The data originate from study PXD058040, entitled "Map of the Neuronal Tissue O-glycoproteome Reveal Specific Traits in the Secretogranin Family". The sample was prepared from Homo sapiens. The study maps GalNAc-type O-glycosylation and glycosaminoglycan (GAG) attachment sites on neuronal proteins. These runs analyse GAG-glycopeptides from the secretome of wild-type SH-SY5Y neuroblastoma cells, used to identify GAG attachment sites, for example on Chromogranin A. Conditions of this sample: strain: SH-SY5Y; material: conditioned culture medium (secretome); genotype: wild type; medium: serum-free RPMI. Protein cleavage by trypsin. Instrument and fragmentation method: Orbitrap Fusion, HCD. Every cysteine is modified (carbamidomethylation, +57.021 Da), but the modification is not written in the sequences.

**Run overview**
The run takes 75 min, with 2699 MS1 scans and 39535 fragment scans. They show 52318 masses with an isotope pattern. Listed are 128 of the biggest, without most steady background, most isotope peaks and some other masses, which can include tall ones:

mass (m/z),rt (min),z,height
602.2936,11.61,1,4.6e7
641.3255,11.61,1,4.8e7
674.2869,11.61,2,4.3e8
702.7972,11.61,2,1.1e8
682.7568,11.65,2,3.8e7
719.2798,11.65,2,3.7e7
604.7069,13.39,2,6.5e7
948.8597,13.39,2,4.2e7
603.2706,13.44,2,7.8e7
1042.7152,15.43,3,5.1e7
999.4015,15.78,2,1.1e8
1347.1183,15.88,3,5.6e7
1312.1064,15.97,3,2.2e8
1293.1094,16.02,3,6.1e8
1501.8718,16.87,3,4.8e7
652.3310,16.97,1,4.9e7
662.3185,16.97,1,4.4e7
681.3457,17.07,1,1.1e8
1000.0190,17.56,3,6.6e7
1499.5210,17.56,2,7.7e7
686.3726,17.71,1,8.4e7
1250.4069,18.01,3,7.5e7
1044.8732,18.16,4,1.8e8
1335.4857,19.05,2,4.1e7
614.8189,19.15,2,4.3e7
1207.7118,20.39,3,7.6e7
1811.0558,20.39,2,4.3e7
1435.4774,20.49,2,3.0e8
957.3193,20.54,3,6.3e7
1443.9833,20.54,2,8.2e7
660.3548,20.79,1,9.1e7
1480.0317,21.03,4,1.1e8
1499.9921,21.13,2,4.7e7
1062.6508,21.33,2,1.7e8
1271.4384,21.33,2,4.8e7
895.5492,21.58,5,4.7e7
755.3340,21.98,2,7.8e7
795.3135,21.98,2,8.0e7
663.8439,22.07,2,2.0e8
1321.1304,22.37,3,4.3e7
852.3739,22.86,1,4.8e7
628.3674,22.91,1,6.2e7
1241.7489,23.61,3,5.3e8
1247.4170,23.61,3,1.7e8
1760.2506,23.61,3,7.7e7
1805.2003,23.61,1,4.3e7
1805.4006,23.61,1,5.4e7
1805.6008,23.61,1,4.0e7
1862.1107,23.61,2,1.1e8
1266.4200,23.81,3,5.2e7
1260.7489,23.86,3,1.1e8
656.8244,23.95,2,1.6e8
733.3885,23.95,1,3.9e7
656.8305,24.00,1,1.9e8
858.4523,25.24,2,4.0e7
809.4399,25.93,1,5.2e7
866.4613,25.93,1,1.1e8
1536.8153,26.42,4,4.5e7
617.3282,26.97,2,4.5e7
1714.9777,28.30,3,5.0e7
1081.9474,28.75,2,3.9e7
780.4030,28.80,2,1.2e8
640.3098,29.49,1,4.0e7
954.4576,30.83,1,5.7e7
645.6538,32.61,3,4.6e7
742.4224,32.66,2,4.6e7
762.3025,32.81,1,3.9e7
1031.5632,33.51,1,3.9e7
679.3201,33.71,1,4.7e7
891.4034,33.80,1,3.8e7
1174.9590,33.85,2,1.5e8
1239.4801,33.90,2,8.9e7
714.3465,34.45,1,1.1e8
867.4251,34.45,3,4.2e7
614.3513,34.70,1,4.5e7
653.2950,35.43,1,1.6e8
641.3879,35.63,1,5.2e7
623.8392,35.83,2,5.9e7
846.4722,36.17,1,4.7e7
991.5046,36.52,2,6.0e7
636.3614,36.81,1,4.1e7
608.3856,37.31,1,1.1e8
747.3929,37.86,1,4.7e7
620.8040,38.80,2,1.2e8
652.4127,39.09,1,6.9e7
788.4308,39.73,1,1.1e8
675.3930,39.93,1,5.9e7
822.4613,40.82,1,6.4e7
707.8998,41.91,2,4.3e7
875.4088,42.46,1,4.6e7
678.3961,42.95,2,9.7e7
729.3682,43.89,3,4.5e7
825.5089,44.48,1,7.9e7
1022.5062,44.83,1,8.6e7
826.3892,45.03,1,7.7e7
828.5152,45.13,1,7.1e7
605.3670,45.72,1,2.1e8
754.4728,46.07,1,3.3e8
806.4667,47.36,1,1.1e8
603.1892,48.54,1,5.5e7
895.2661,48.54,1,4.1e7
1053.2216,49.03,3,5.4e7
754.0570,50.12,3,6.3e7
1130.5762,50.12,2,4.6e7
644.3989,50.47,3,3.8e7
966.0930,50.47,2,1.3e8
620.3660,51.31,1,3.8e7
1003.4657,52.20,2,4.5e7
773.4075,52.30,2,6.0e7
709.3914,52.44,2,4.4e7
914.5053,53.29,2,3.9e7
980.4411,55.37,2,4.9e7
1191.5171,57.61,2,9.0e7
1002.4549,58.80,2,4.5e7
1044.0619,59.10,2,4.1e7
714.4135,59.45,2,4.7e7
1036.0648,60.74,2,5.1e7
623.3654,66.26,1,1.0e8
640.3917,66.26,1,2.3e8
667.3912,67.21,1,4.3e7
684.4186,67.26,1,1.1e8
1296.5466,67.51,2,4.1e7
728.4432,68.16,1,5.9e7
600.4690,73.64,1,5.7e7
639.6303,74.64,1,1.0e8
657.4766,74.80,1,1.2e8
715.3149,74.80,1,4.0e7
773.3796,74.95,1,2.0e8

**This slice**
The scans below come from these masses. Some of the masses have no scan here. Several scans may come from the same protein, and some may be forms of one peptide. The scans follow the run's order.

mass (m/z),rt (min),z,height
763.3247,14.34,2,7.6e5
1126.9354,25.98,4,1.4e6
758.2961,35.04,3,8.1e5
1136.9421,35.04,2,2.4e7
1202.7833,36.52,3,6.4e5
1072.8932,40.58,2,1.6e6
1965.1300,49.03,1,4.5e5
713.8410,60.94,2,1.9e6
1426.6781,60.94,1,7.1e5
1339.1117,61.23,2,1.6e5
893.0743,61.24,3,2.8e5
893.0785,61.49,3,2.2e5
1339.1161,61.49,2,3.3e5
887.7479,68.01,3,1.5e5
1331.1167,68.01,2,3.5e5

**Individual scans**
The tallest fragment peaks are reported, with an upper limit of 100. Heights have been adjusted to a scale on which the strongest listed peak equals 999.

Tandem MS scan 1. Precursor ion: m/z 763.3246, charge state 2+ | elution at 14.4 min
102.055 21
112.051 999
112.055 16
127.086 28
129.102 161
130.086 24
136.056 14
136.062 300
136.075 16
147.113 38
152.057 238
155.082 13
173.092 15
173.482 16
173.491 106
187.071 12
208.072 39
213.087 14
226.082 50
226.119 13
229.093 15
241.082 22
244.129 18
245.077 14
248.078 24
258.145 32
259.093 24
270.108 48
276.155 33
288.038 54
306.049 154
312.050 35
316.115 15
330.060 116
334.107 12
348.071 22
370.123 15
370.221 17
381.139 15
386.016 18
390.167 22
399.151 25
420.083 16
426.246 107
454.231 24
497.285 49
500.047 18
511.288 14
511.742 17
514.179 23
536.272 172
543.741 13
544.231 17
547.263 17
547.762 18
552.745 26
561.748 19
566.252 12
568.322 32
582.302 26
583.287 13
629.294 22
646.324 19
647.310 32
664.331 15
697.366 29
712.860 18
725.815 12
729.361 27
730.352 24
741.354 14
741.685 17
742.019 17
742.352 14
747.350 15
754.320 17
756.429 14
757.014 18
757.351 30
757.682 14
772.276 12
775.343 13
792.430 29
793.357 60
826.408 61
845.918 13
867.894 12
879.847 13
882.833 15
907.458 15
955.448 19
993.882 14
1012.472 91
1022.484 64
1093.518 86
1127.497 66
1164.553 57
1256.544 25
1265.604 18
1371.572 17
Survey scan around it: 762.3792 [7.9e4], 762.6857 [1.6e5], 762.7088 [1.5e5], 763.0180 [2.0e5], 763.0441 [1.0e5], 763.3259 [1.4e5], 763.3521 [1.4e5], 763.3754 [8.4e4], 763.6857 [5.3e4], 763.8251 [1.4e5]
Likeliest peptide: GPDEDGEEEAAPGPR
Certainty: strong, 90%
Protein: Protein tweety homolog 3 (TTYH3, Q9C0H2)
Interpreted peaks:
ion	m/z
imm(E)	102.055
a2	127.086
b2	155.082
b3	270.108
b4-H2O	381.139
b4	399.151
y4	426.246
y5	497.285
b5	514.179
y6	568.322
y7	697.366
y14-H2O++	725.815
prec-H2O++	754.320
y8	826.408
y9	955.448
y10	1012.472
y11	1127.497
y12	1256.544
y13	1371.572

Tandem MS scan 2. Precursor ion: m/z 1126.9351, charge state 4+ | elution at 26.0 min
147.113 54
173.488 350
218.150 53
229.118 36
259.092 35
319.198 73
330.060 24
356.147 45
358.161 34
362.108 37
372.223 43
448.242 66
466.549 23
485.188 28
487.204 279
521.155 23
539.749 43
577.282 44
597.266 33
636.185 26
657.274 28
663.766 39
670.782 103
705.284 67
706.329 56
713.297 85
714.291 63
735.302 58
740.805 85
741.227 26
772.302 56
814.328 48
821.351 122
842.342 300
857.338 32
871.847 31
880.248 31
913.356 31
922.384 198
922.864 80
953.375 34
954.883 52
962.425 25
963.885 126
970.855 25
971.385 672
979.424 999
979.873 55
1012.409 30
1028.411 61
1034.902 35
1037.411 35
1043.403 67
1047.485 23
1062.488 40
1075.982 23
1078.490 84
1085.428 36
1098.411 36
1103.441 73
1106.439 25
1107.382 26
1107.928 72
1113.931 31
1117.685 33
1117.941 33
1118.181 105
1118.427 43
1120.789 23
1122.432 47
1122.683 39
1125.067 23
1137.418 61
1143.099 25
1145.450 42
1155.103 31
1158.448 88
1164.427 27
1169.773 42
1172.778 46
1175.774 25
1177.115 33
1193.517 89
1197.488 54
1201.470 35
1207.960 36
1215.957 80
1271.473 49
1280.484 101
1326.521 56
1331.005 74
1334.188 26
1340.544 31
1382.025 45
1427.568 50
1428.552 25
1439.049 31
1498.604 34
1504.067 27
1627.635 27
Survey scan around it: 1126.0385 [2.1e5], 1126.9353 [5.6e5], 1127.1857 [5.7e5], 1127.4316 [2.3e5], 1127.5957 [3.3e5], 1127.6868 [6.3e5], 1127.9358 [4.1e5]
Likeliest peptide: VEEEPEEEPEETAEDTTEDTEQDEDEEM(+15.99)DVGTDEEEETA
Certainty: strong, 90%
Protein: Endoplasmin (HSP90B1, P14625)
Interpreted peaks:
ion	m/z
b2	229.118
internal-EEP	356.147
b3	358.161
internal-EEEP	485.188
b4	487.204
internal-DEEM(+15.99)	521.155
internal-PEETAE	657.274
b6	713.297
b7	842.342
b8-H2O	953.375
b8	971.385
b10	1197.488
b11	1326.521
b12	1427.568
b13	1498.604
b14	1627.635

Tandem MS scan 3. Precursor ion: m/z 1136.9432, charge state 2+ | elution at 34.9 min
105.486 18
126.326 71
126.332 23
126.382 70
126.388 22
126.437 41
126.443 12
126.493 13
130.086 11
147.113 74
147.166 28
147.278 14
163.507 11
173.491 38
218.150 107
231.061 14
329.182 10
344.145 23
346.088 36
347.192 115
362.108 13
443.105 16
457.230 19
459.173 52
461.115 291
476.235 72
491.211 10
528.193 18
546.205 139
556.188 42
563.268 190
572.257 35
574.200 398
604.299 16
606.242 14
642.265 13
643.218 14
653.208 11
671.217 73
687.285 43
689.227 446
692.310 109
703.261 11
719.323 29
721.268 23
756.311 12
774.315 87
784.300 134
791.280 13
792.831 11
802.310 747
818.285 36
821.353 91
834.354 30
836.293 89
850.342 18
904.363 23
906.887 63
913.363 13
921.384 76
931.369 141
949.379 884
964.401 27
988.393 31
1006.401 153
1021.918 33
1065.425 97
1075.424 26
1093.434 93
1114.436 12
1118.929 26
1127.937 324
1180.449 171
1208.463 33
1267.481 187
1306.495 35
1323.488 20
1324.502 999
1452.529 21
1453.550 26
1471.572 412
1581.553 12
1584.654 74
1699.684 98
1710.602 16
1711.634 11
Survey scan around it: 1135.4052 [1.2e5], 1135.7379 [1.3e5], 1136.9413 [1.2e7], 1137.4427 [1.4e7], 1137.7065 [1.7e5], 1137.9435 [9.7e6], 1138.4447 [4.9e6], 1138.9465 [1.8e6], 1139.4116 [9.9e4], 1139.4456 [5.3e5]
Likeliest peptide: DDDDIDLFGSDDEEESEEAK
Certainty: very strong, 99%
Protein: Elongation factor 1-beta (EEF1B2, P24534)
Interpreted peaks:
ion	m/z
y1-NH3	130.086
y1	147.113
y2	218.150
b2	231.061
y3-H2O	329.182
internal-DDI	344.145
b3	346.088
y3	347.192
b4-H2O	443.105
internal-DIDL	457.230
internal-DDDI	459.173
b4	461.115
y4	476.235
a5	546.205
b5-H2O	556.188
y5	563.268
b5	574.200
b6-H2O	671.217
b6	689.227
y6	692.310
a7	774.315
b7-H2O	784.300
y14++	792.831
b7	802.310
y7	821.353
y15++	850.342
y16++	906.887
a8	921.384
b8-H2O	931.369
b8	949.379
y17++	964.401
b9-H2O	988.393
b9	1006.401
y18++	1021.918
y9	1065.425
b10-H2O	1075.424
b10	1093.434
prec-H2O++	1127.937
y10	1180.449
b11	1208.463
y11	1267.481
y12-H2O	1306.495
b12	1323.488
y12	1324.502
b13	1452.529
y13-H2O	1453.550
y13	1471.572
y14	1584.654
y15	1699.684
b15	1710.602

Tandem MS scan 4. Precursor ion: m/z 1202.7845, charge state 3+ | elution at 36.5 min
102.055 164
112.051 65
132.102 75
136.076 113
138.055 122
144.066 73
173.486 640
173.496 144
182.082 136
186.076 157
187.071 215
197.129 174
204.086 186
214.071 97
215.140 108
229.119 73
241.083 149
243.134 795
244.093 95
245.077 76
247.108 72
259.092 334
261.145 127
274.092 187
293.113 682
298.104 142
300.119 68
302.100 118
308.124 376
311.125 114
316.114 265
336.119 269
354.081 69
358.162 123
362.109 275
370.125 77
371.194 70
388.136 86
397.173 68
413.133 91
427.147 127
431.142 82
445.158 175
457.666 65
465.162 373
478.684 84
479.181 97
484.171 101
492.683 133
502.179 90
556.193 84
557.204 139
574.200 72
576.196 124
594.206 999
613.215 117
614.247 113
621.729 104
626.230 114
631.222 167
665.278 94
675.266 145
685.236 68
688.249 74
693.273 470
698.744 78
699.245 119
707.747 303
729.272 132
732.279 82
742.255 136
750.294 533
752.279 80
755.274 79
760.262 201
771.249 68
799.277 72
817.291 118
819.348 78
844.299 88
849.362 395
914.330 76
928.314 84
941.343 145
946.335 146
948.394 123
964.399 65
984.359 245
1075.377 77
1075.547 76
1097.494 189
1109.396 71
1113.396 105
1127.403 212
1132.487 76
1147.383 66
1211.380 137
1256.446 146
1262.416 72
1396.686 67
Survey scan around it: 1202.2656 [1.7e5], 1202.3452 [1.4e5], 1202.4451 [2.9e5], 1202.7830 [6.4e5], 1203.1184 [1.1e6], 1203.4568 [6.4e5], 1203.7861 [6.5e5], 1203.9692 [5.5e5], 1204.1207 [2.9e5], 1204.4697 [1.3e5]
Likeliest peptide: EEEEGGEGEEGEET(+1968.68)K
Certainty: strong, 90%
Protein: Neurofilament light polypeptide (NEFL, P07196)
Interpreted peaks:
ion	m/z
a1	102.055
HexNAc fragment oxonium	138.055
HexNAc fragment oxonium	144.066
HexNAc-H2O oxonium	186.076
HexNAc oxonium	204.086
b2-H2O	241.083
b2	259.092
NeuAc-H2O oxonium	274.092
b3-H2O	370.125
b3	388.136
b5-H2O	556.193
b5	574.200
b6-H2O	613.215
Y1+++	614.247
b6	631.222
b7-H2O	742.255
b7	760.262
b8-H2O	799.277
b8	817.291
b9-H2O	928.314
b9	946.335
b10	1075.377

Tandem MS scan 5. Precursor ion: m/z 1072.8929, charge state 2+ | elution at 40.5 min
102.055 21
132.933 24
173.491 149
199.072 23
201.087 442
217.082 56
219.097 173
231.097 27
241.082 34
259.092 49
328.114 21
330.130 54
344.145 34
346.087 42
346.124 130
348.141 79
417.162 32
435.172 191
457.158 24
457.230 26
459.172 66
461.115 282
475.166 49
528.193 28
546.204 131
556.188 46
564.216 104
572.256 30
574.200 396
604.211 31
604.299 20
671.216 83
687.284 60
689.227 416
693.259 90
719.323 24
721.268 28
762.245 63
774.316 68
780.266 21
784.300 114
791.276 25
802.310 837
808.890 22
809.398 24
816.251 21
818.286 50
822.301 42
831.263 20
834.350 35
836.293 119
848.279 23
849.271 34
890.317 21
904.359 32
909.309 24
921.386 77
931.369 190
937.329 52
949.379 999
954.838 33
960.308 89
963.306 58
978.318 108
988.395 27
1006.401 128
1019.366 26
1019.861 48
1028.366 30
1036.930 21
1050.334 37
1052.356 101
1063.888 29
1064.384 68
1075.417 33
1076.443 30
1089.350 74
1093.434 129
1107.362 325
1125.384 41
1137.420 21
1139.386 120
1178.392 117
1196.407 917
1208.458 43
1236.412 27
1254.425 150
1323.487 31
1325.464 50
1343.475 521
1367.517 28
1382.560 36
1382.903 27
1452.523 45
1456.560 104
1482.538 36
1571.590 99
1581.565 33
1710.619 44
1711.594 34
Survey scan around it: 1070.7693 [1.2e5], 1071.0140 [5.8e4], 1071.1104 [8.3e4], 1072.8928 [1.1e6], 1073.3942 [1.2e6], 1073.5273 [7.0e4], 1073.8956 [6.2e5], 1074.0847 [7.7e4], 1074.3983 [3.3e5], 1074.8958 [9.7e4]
Against scan 3, the neutral mass is about 128.10 Da lighter. Shared peaks include scan 3's b7, b8, b9, b10, b11, b12, b13 and b15. Shifted by that mass: scan 3's y3 to 219.097 (y2 here), y4 to 348.141 (y3 here), y5 to 435.172 (y4 here), y6 to 564.216 (y5 here), y7 to 693.259 (y6 here).
Likeliest peptide: DDDDIDLFGSDDEEESEEA
Certainty: very strong, 99%
Protein: Elongation factor 1-beta (EEF1B2, P24534)
Interpreted peaks:
ion	m/z
imm(E)	102.055
internal-ES-H2O	199.072
y2-H2O	201.087
internal-ES	217.082
y2	219.097
internal-EE-CO	231.097
internal-EE-H2O	241.082
internal-EE	259.092
internal-EES-H2O	328.114
y3-H2O	330.130
internal-DDI	344.145
b3	346.087
internal-EES	346.124
y3	348.141
y4-H2O	417.162
y4	435.172
internal-DIDL	457.230
internal-DDDI	459.172
b4	461.115
internal-EEES	475.166
y5-H2O	546.204
b5-H2O	556.188
y5	564.216
b5	574.200
b6-H2O	671.216
b6	689.227
y6	693.259
a7	774.316
b7-H2O	784.300
b7	802.310
y7	822.301
a8	921.386
b8-H2O	931.369
y8	937.329
b8	949.379
b9-H2O	988.395
b9	1006.401
y9	1052.356
prec-H2O++	1063.888
prec-NH3++	1064.384
b10-H2O	1075.417
b10	1093.434
y10	1139.386
y11-H2O	1178.392
y11	1196.407
b11	1208.458
b12	1323.487
y12-H2O	1325.464
y12	1343.475
b13	1452.523
y13	1456.560
y14	1571.590
b14	1581.565
b15	1710.619

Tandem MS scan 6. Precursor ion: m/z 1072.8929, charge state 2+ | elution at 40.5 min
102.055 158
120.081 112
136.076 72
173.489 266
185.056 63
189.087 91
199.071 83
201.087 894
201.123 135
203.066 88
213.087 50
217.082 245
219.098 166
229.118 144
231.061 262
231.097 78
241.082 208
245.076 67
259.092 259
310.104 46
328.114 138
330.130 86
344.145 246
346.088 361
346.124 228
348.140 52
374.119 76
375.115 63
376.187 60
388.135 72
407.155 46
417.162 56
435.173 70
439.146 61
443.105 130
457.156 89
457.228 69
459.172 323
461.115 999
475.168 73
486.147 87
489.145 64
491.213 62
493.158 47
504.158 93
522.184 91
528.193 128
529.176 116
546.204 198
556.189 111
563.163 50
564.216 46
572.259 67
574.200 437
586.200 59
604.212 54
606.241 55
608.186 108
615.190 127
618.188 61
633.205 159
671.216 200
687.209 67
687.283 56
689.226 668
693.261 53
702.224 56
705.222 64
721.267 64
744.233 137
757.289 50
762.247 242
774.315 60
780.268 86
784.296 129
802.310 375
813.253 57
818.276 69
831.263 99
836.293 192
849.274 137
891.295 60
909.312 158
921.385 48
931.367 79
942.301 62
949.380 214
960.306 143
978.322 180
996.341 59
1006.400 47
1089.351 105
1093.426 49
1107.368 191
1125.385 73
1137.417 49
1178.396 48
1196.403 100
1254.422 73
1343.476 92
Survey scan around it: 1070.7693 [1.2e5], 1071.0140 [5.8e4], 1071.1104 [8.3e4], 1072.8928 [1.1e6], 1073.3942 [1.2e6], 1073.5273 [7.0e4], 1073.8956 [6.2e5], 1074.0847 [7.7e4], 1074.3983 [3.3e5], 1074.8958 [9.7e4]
Same precursor as scan 5 and at about the same time. Shared peaks include scan 5's b10, y2, y3, y4, y5, y6, y11 and y12.
Likeliest peptide: DDDDIDLFGSDDEEESEEA
Certainty: very strong, 99%
Protein: Elongation factor 1-beta (EEF1B2, P24534)
Interpreted peaks:
ion	m/z
imm(E)	102.055
imm(F)	120.081
internal-ES-CO	189.087
internal-ES-H2O	199.071
y2-H2O	201.087
internal-DI-CO	201.123
a2	203.066
internal-ES	217.082
y2	219.098
internal-DI	229.118
b2	231.061
internal-EE-CO	231.097
internal-EE-H2O	241.082
internal-DE	245.076
internal-EE	259.092
internal-EES-H2O	328.114
y3-H2O	330.130
internal-DDI	344.145
b3	346.088
internal-EES	346.124
y3	348.140
internal-DEE	374.119
internal-GSDD	375.115
internal-DLF	376.187
internal-EEE	388.135
internal-FGSD	407.155
y4-H2O	417.162
y4	435.173
b4-H2O	443.105
internal-DIDL	457.228
internal-DDDI	459.172
b4	461.115
internal-EEES	475.168
internal-DDEE	489.145
y5-H2O	546.204
b5-H2O	556.189
y5	564.216
b5	574.200
b6-H2O	671.216
b6	689.226
y6	693.261
a7	774.315
b7-H2O	784.296
b7	802.310
a8	921.385
b8-H2O	931.367
b8	949.380
b9	1006.400
b10	1093.426
y11-H2O	1178.396
y11	1196.403
y12	1343.476

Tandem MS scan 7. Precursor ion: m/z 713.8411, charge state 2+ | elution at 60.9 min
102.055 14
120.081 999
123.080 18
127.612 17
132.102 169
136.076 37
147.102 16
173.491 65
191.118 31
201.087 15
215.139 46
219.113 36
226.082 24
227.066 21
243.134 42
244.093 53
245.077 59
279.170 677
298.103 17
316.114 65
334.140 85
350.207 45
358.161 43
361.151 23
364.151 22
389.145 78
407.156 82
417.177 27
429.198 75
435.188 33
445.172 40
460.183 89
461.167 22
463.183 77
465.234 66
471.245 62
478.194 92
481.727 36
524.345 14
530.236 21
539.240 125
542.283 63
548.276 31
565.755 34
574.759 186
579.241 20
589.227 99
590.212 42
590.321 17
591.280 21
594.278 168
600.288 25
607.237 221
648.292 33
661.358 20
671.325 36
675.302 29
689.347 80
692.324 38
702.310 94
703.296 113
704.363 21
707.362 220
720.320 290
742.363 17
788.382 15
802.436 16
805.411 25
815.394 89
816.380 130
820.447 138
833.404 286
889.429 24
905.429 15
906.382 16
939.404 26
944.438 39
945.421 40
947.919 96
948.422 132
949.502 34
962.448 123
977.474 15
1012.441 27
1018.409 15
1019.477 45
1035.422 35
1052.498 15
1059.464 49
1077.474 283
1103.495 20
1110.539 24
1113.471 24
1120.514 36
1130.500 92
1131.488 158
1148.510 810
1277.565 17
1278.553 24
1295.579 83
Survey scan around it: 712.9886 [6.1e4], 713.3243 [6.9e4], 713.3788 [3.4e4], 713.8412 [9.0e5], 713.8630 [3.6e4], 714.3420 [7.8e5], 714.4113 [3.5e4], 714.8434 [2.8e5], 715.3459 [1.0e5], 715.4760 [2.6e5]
Likeliest peptide: ENYAELLEDAFL
Certainty: very strong, 99%
Protein: Collagen alpha-1(VI) chain (COL6A1, P12109)
Interpreted peaks:
ion	m/z
a1	102.055
imm(F)	120.081
y1	132.102
imm(Y)	136.076
internal-AF-CO	191.118
internal-AE	201.087
internal-EL-CO	215.139
internal-AF	219.113
b2-H2O	226.082
b2-NH3	227.066
internal-EL	243.134
b2	244.093
internal-ED	245.077
y2	279.170
internal-EDA-H2O	298.103
internal-EDA	316.114
internal-DAF	334.140
y3	350.207
internal-LED	358.161
internal-YAE	364.151
b3-H2O	389.145
b3	407.156
internal-LEDA	429.198
b4-H2O	460.183
b4-NH3	461.167
internal-EDAF	463.183
y4	465.234
internal-LLED	471.245
b4	478.194
a5	579.241
b5-H2O	589.227
b5-NH3	590.212
y5	594.278
b5	607.237
y6-H2O	689.347
a6	692.324
b6-H2O	702.310
b6-NH3	703.296
y6	707.362
b6	720.320
y7-H2O	802.436
a7	805.411
b7-H2O	815.394
b7-NH3	816.380
y7	820.447
b7	833.404
b8-H2O	944.438
b8-NH3	945.421
b8	962.448
b9-H2O	1059.464
b9	1077.474
a10	1120.514
b10-H2O	1130.500
b10-NH3	1131.488
b10	1148.510
b11-H2O	1277.565
b11-NH3	1278.553
b11	1295.579

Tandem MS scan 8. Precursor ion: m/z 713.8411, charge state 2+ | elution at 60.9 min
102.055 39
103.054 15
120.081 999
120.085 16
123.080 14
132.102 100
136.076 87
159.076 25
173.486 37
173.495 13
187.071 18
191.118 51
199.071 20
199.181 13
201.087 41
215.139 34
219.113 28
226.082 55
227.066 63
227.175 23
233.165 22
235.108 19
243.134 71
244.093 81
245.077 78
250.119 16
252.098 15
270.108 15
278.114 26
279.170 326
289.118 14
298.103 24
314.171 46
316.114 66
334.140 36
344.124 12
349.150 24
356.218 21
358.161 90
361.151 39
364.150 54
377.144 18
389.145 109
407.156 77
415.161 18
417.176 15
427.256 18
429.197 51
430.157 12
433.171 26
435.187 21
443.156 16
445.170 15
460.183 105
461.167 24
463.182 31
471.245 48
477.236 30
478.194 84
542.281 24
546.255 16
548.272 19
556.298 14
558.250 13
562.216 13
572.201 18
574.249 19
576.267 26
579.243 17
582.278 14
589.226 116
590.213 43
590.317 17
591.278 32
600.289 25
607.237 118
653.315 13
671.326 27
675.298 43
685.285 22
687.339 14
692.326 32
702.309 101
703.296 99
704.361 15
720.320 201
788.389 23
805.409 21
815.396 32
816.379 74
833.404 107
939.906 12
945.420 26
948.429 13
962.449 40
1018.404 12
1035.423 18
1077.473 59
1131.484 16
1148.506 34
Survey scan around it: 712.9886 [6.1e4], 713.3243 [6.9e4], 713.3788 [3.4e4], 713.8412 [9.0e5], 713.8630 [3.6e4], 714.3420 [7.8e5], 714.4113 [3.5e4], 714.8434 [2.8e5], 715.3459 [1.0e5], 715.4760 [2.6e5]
The same precursor as scan 7 and at about the same time. The peaks in common include that scan's b5, b6, b7, b8, b9, b10, y1 and y2.
Likeliest peptide: ENYAELLEDAFL
Certainty: very strong, 99%
Protein: Collagen alpha-1(VI) chain (COL6A1, P12109)
Interpreted peaks:
ion	m/z
a1	102.055
imm(F)	120.081
y1	132.102
imm(Y)	136.076
internal-DA-CO	159.076
internal-DA	187.071
internal-AF-CO	191.118
internal-LL-CO	199.181
internal-AE	201.087
internal-EL-CO	215.139
internal-AF	219.113
b2-H2O	226.082
b2-NH3	227.066
internal-LL	227.175
internal-YA	235.108
internal-EL	243.134
b2	244.093
internal-ED	245.077
internal-NY-CO	250.119
internal-NY	278.114
y2	279.170
internal-EDA-H2O	298.103
internal-AEL	314.171
internal-EDA	316.114
internal-DAF	334.140
internal-NYA	349.150
internal-ELL	356.218
internal-LED	358.161
internal-YAE	364.150
b3-H2O	389.145
b3	407.156
internal-AELL	427.256
internal-LEDA	429.197
b4-H2O	460.183
b4-NH3	461.167
internal-EDAF	463.182
internal-LLED	471.245
internal-YAEL	477.236
b4	478.194
y5-H2O	576.267
a5	579.243
b5-H2O	589.226
b5-NH3	590.213
b5	607.237
a6	692.326
b6-H2O	702.309
b6-NH3	703.296
b6	720.320
a7	805.409
b7-H2O	815.396
b7-NH3	816.379
b7	833.404
b8-NH3	945.420
b8	962.449
b9	1077.473
b10-NH3	1131.484
b10	1148.506

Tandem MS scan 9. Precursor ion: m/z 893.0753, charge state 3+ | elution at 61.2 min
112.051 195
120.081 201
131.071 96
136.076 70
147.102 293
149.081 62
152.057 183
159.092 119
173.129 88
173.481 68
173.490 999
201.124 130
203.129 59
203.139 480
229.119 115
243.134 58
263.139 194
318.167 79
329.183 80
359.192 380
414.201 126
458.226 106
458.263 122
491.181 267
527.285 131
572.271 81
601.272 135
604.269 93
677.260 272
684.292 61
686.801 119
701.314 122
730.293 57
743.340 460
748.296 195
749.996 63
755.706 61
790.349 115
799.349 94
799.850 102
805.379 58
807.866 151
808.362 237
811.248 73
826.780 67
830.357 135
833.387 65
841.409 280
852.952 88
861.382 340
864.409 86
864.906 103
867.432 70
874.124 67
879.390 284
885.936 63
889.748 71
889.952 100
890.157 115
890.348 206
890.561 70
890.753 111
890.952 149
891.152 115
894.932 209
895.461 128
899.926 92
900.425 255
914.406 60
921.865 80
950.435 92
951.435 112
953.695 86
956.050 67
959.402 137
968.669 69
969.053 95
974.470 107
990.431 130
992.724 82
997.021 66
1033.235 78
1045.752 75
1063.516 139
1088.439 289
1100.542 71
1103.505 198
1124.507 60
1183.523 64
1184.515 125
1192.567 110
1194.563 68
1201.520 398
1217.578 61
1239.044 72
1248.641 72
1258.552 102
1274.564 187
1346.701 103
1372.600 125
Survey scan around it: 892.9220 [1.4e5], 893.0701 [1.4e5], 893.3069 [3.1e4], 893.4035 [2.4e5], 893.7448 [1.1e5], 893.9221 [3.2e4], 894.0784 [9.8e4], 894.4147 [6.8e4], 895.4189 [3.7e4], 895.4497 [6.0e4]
Likeliest peptide: SLQENEEEEIGNLELAWDM(+15.99)LDLA
Certainty: strong, 85%
Also possible: SLQENEEEEIGNLELAW(+15.99)DMLDLA [very weak, 10%]
The site of the modification is ambiguous.
Protein: Nuclear autoantigenic sperm protein (NASP, P49321)
Interpreted peaks for the first candidate:
ion	m/z
imm(W)	159.092
a2	173.129
b2	201.124
y2	203.139
y3	318.167
b3	329.183
internal-EIGN	414.201
b4	458.226
internal-DM(+15.99)LD	491.181
b5	572.271
b6-NH3	684.292
b6	701.314
b7	830.357
y7-H2O	861.382
y7	879.390
y8	950.435
b8	959.402
y9	1063.516
b9	1088.439
b10-H2O	1183.523
b10-NH3	1184.515
y10	1192.567
b10	1201.520
b11	1258.552
b12	1372.600

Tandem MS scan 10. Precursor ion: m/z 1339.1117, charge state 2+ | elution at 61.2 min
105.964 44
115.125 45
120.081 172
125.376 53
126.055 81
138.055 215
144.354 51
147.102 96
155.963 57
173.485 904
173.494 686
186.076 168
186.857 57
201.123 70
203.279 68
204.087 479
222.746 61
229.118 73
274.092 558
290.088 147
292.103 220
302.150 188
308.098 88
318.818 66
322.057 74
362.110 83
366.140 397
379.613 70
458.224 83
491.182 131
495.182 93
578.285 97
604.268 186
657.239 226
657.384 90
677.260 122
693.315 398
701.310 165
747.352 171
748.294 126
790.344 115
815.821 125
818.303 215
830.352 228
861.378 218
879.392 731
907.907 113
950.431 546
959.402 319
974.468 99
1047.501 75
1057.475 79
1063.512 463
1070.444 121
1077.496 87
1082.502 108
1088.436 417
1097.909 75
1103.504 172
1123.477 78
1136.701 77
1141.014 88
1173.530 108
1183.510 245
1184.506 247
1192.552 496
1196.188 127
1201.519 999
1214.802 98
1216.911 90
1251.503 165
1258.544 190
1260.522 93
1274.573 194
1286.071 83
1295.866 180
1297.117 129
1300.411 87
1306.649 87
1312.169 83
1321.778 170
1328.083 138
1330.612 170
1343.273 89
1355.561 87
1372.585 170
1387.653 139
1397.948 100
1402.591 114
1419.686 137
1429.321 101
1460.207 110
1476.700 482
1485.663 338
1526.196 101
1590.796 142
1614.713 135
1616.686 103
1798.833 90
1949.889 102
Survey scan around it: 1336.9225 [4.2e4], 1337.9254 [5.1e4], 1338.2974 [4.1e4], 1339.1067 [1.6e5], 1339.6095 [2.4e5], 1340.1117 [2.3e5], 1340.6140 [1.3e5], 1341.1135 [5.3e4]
The same neutral mass as scan 9, at another charge and at about the same time. Shared peaks include that scan's b9, b10, b11, b12, y7, y8, y9 and y10.
Likeliest peptide: SLQENEEEEIGNLELAWDM(+15.99)LDLA
Certainty: very strong, 99%
Protein: Nuclear autoantigenic sperm protein (NASP, P49321)
Interpreted peaks:
ion	m/z
b2	201.123
internal-LD	229.118
b4	458.224
internal-DM(+15.99)LD	491.182
y5	578.285
y6	693.315
b6	701.310
b7	830.352
y7-H2O	861.378
y7	879.392
y8	950.431
b8	959.402
y9	1063.512
b9	1088.436
a10	1173.530
b10-H2O	1183.510
b10-NH3	1184.506
y10	1192.552
b10	1201.519
b11	1258.544
prec-NH3++	1330.612
b12-NH3	1355.561
b12	1372.585
y12	1419.686
y13	1476.700
b13	1485.663
b14	1614.713
b16	1798.833

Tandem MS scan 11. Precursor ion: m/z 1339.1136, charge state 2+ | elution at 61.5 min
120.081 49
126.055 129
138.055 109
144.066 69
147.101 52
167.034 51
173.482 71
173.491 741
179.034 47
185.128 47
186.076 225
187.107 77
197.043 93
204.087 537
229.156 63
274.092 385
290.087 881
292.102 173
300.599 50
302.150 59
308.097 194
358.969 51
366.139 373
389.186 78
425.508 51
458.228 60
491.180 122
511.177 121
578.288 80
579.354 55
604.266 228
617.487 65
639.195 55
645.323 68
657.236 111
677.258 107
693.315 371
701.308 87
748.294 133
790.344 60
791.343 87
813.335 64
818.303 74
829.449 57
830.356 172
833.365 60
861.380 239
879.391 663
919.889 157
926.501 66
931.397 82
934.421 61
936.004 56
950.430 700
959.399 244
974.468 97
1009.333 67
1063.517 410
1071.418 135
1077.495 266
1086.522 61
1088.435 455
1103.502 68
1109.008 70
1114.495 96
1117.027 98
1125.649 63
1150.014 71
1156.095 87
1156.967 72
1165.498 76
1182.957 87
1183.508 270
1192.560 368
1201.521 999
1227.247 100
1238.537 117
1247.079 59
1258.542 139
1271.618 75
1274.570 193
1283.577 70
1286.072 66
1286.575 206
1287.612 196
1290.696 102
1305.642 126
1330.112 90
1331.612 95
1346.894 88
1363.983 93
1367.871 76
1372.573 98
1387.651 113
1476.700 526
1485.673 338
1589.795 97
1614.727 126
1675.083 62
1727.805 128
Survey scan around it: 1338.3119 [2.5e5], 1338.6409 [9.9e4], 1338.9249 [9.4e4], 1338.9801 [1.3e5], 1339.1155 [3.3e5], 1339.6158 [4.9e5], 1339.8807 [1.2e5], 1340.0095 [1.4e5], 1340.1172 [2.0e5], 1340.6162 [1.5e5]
The same precursor as scan 10 and at about the same time. Shared peaks include that scan's b14, y5, y6, y7, y8, y9, y10 and y13.
Likeliest peptide: SLQENEEEEIGNLELAWDM(+15.99)LDLA
Certainty: very strong, 99%
Protein: Nuclear autoantigenic sperm protein (NASP, P49321)
Interpreted peaks:
ion	m/z
y2-H2O	185.128
b4	458.228
internal-DM(+15.99)LD	491.180
y5	578.288
y6	693.315
b6	701.308
b7-NH3	813.335
b7	830.356
y7-H2O	861.380
y7	879.391
a8	931.397
y8	950.430
b8	959.399
y9	1063.517
b9-NH3	1071.418
b9	1088.435
b10-H2O	1183.508
y10	1192.560
b10	1201.521
b11	1258.542
y11	1305.642
prec-H2O++	1330.112
b12	1372.573
y13	1476.700
b13	1485.673
y14	1589.795
b14	1614.727
b15	1727.805

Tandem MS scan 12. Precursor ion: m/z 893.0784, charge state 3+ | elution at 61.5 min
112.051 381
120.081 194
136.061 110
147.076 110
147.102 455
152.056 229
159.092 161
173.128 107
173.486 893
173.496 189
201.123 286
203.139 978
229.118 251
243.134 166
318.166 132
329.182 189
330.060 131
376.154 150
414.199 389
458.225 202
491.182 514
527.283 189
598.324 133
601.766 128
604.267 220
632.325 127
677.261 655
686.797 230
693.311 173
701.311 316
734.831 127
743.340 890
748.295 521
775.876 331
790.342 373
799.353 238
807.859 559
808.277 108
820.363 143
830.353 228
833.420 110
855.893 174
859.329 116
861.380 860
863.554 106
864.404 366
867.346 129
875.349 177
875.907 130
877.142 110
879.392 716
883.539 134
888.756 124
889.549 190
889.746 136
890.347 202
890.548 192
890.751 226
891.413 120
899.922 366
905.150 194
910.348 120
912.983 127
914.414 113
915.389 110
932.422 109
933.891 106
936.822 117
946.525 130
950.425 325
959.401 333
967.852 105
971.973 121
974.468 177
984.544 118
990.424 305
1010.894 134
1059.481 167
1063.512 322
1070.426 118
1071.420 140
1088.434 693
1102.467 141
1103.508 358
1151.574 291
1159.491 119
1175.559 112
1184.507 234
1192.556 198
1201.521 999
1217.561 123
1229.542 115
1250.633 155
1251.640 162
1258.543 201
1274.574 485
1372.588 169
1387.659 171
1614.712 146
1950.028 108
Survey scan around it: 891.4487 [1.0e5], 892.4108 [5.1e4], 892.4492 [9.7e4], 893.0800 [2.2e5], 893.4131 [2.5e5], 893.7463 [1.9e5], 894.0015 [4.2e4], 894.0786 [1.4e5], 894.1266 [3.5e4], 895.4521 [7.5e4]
The same neutral mass as scan 11, in a different charge state and at about the same time. Recurring here: scan 11's b11, b12, b14, y6, y7, y8, y9 and y10.
Likeliest peptide: SLQENEEEEIGNLELAWDM(+15.99)LDLA
Certainty: very strong, 98%
Protein: Nuclear autoantigenic sperm protein (NASP, P49321)
Interpreted peaks:
ion	m/z
imm(W)	159.092
a2	173.128
b2	201.123
y2	203.139
y3	318.166
b3	329.182
internal-DM(+15.99)L	376.154
internal-EIGN	414.199
b4	458.225
internal-DM(+15.99)LD	491.182
y6	693.311
b6	701.311
b7	830.353
y7-H2O	861.380
y7	879.392
y8-H2O	932.422
y8	950.425
b8	959.401
y9	1063.512
b9-H2O	1070.426
b9-NH3	1071.420
b9	1088.434
y10	1192.556
b10	1201.521
b11	1258.543
b12	1372.588
b14	1614.712

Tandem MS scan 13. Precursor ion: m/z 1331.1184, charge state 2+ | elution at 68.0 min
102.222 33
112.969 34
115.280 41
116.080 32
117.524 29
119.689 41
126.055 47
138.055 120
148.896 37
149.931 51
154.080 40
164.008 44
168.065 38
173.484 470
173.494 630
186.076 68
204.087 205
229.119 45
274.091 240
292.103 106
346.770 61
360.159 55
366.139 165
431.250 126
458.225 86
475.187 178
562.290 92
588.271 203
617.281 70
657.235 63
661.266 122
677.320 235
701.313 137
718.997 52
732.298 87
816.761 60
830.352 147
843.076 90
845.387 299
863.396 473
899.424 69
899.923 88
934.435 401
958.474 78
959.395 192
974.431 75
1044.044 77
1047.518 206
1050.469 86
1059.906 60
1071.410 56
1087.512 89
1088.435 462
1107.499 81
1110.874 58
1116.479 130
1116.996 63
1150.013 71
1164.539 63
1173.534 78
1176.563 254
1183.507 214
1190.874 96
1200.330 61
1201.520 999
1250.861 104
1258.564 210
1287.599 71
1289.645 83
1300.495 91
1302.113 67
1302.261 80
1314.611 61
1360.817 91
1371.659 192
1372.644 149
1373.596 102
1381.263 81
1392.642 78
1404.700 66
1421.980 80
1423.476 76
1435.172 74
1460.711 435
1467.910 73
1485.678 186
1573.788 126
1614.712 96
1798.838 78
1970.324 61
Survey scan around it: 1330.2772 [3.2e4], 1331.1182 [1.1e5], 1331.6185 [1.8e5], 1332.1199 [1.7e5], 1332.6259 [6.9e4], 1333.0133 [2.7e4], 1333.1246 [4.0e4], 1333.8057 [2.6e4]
Against scan 9, this peptide measures about 15.98 Da lighter. Recurring here: scan 9's b4, b6, b7, b8, b9 and b10. Moved by the same mass: that scan's y7 to 863.396, y8 to 934.435, y9 to 1047.518, y10 to 1176.563.
Likeliest peptide: SLQENEEEEIGNLELAWDMLDLA
Certainty: very strong, 99%
Protein: Nuclear autoantigenic sperm protein (NASP, P49321)
Interpreted peaks:
ion	m/z
internal-LD	229.119
internal-DML	360.159
y4	431.250
b4	458.225
internal-DMLD	475.187
y5	562.290
y6	677.320
b6	701.313
b7	830.352
y7-H2O	845.387
y7	863.396
y8	934.435
b8	959.395
y9	1047.518
b9-NH3	1071.410
b9	1088.435
a10	1173.534
y10	1176.563
b10-H2O	1183.507
b10	1201.520
y11	1289.645
y13	1460.711
b13	1485.678
y14	1573.788
b14	1614.712
b16	1798.838

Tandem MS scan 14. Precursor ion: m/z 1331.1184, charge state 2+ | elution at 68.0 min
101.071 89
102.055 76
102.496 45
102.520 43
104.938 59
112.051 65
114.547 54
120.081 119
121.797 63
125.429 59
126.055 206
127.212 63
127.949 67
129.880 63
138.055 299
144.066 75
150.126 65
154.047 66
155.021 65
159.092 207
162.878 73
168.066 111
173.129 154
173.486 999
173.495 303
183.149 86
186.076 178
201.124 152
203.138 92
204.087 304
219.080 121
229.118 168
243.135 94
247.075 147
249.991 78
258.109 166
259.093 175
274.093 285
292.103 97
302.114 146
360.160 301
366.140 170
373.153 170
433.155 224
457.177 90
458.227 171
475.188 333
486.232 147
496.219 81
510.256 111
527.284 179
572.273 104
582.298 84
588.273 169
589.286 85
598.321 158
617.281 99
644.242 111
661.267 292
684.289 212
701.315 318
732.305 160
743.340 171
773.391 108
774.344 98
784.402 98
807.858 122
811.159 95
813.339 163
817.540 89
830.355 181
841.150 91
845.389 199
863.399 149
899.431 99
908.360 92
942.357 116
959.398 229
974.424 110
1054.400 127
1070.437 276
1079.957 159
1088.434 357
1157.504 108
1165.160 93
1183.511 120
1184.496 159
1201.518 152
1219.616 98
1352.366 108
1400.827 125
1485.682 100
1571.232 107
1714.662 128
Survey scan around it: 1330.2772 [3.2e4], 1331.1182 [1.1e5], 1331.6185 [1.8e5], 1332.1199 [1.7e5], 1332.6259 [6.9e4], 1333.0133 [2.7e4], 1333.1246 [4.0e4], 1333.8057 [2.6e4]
The same precursor as scan 13 and at about the same time. Shared peaks include that scan's b4, b6, b7, b8, b9, b10, b13 and y7.
Likeliest peptide: SLQENEEEEIGNLELAWDMLDLA
Certainty: very strong, 99%
Protein: Nuclear autoantigenic sperm protein (NASP, P49321)
Interpreted peaks:
ion	m/z
imm(Q)	101.071
imm(E)	102.055
imm(W)	159.092
a2	173.129
b2	201.124
y2	203.138
internal-DML	360.160
internal-AWD	373.153
internal-WDM	433.155
b4	458.227
internal-DMLD	475.188
internal-LAWD	486.232
b5	572.273
b6-NH3	684.289
b6	701.315
b7-NH3	813.339
b7	830.355
y7-H2O	845.389
y7	863.399
b8-NH3	942.357
b8	959.398
b9-H2O	1070.437
b9	1088.434
b10-H2O	1183.511
b10-NH3	1184.496
b10	1201.518
b13	1485.682

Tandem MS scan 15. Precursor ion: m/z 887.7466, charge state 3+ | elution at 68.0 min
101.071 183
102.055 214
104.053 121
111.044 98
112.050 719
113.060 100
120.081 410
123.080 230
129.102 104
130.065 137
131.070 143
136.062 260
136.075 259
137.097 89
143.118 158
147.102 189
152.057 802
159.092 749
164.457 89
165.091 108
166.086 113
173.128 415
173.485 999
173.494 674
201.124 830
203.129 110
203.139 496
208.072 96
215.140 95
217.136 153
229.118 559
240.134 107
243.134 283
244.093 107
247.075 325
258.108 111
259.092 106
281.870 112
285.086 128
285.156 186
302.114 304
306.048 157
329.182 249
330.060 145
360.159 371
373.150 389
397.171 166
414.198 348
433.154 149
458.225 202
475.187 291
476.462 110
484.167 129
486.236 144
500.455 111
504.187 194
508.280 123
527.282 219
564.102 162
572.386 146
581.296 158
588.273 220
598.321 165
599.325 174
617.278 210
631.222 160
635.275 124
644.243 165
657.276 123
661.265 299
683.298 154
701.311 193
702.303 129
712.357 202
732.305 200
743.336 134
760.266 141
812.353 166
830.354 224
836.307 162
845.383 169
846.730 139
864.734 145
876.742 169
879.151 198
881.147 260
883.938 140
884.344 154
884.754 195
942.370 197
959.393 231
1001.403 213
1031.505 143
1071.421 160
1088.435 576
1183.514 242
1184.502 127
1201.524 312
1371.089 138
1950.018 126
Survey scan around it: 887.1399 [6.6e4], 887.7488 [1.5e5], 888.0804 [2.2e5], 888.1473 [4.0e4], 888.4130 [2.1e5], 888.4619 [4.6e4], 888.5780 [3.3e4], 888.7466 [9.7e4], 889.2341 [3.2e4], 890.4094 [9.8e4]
The same neutral mass as scan 13, in a different charge state and at about the same time. The peaks in common include scan 13's b4, b6, b7, b8, b9 and b10.
Likeliest peptide: SLQENEEEEIGNLELAWDMLDLA
Certainty: strong, 90%
Protein: Nuclear autoantigenic sperm protein (NASP, P49321)
Interpreted peaks:
ion	m/z
imm(Q)	101.071
imm(E)	102.055
imm(M)	104.053
imm(W)	159.092
a2	173.128
b2	201.124
y2	203.139
internal-IGN	285.156
b3	329.182
internal-DML	360.159
internal-AWD	373.150
internal-EIGN	414.198
internal-WDM	433.154
b4	458.225
internal-DMLD	475.187
internal-LAWD	486.236
b6-H2O	683.298
b6	701.311
b7	830.354
y7-H2O	845.383
b8-NH3	942.370
b8	959.393
b9-NH3	1071.421
b9	1088.435
b10-H2O	1183.514
b10-NH3	1184.502
b10	1201.524

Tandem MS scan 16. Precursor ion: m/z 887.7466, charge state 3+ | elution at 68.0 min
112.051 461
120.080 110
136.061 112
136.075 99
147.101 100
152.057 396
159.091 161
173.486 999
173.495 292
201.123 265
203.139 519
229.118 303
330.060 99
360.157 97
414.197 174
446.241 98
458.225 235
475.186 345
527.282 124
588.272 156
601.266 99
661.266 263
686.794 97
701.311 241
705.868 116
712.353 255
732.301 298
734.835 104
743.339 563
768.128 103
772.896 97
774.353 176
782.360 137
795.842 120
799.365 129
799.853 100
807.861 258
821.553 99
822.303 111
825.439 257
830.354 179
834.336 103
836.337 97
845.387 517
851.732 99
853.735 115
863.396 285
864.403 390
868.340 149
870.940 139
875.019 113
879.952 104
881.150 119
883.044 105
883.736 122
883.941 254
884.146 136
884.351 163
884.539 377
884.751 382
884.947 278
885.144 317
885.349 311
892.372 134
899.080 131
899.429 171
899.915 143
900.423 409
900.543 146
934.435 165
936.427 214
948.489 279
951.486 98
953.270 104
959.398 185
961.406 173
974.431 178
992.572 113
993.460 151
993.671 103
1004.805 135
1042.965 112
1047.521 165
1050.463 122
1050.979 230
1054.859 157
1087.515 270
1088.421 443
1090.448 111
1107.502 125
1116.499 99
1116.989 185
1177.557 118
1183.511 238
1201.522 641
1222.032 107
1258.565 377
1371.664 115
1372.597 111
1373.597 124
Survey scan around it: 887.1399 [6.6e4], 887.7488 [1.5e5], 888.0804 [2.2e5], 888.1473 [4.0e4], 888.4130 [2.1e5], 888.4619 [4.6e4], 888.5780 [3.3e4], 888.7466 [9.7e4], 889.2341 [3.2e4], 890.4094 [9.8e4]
The same precursor as scan 15 and at about the same time. Recurring here: scan 15's b2, b4, b6, b7, b8, b10 and y2.
Likeliest peptide: SLQENEEEEIGNLELAWDMLDLA
Certainty: very strong, 99%
Protein: Nuclear autoantigenic sperm protein (NASP, P49321)
Interpreted peaks:
ion	m/z
imm(W)	159.091
b2	201.123
y2	203.139
internal-DML	360.157
internal-EIGN	414.197
b4	458.225
internal-DMLD	475.186
b6	701.311
b7	830.354
y7-H2O	845.387
y7	863.396
y8	934.435
b8	959.398
y9	1047.521
b10-H2O	1183.511
b10	1201.522
b12	1372.597
b12 iso1	1373.597

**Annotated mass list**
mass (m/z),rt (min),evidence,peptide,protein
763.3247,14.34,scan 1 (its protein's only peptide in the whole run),GPDEDGEEEAAPGPR,TTYH3 (rests on one peptide)
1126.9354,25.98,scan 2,VEEEPEEEPEETAEDTTEDTEQDEDEEM(+15.99)DVGTDEEEETA,HSP90B1
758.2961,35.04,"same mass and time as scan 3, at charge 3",DDDDIDLFGSDDEEESEEAK,EEF1B2
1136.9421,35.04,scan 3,DDDDIDLFGSDDEEESEEAK,EEF1B2
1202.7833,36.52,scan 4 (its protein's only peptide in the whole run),EEEEGGEGEEGEET(+1968.68)K,NEFL (rests on one peptide)
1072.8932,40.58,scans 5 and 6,DDDDIDLFGSDDEEESEEA,EEF1B2
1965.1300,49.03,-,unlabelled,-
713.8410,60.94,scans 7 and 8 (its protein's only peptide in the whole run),ENYAELLEDAFL,COL6A1 (rests on one peptide)
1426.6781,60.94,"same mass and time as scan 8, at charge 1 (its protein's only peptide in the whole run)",ENYAELLEDAFL,COL6A1 (rests on one peptide)
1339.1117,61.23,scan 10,SLQENEEEEIGNLELAWDM(+15.99)LDLA,NASP
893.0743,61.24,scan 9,SLQENEEEEIGNLELAWDM(+15.99)LDLA (site uncertain),NASP
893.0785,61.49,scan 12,SLQENEEEEIGNLELAWDM(+15.99)LDLA,NASP
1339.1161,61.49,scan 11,SLQENEEEEIGNLELAWDM(+15.99)LDLA,NASP
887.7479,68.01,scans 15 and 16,SLQENEEEEIGNLELAWDMLDLA,NASP
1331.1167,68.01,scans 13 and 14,SLQENEEEEIGNLELAWDMLDLA,NASP

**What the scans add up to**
- Scans 3, 5 and 6: 2 peptides of Elongation factor 1-beta (EEF1B2, P24534). These scans cover residues 97-116 of its 225 residues.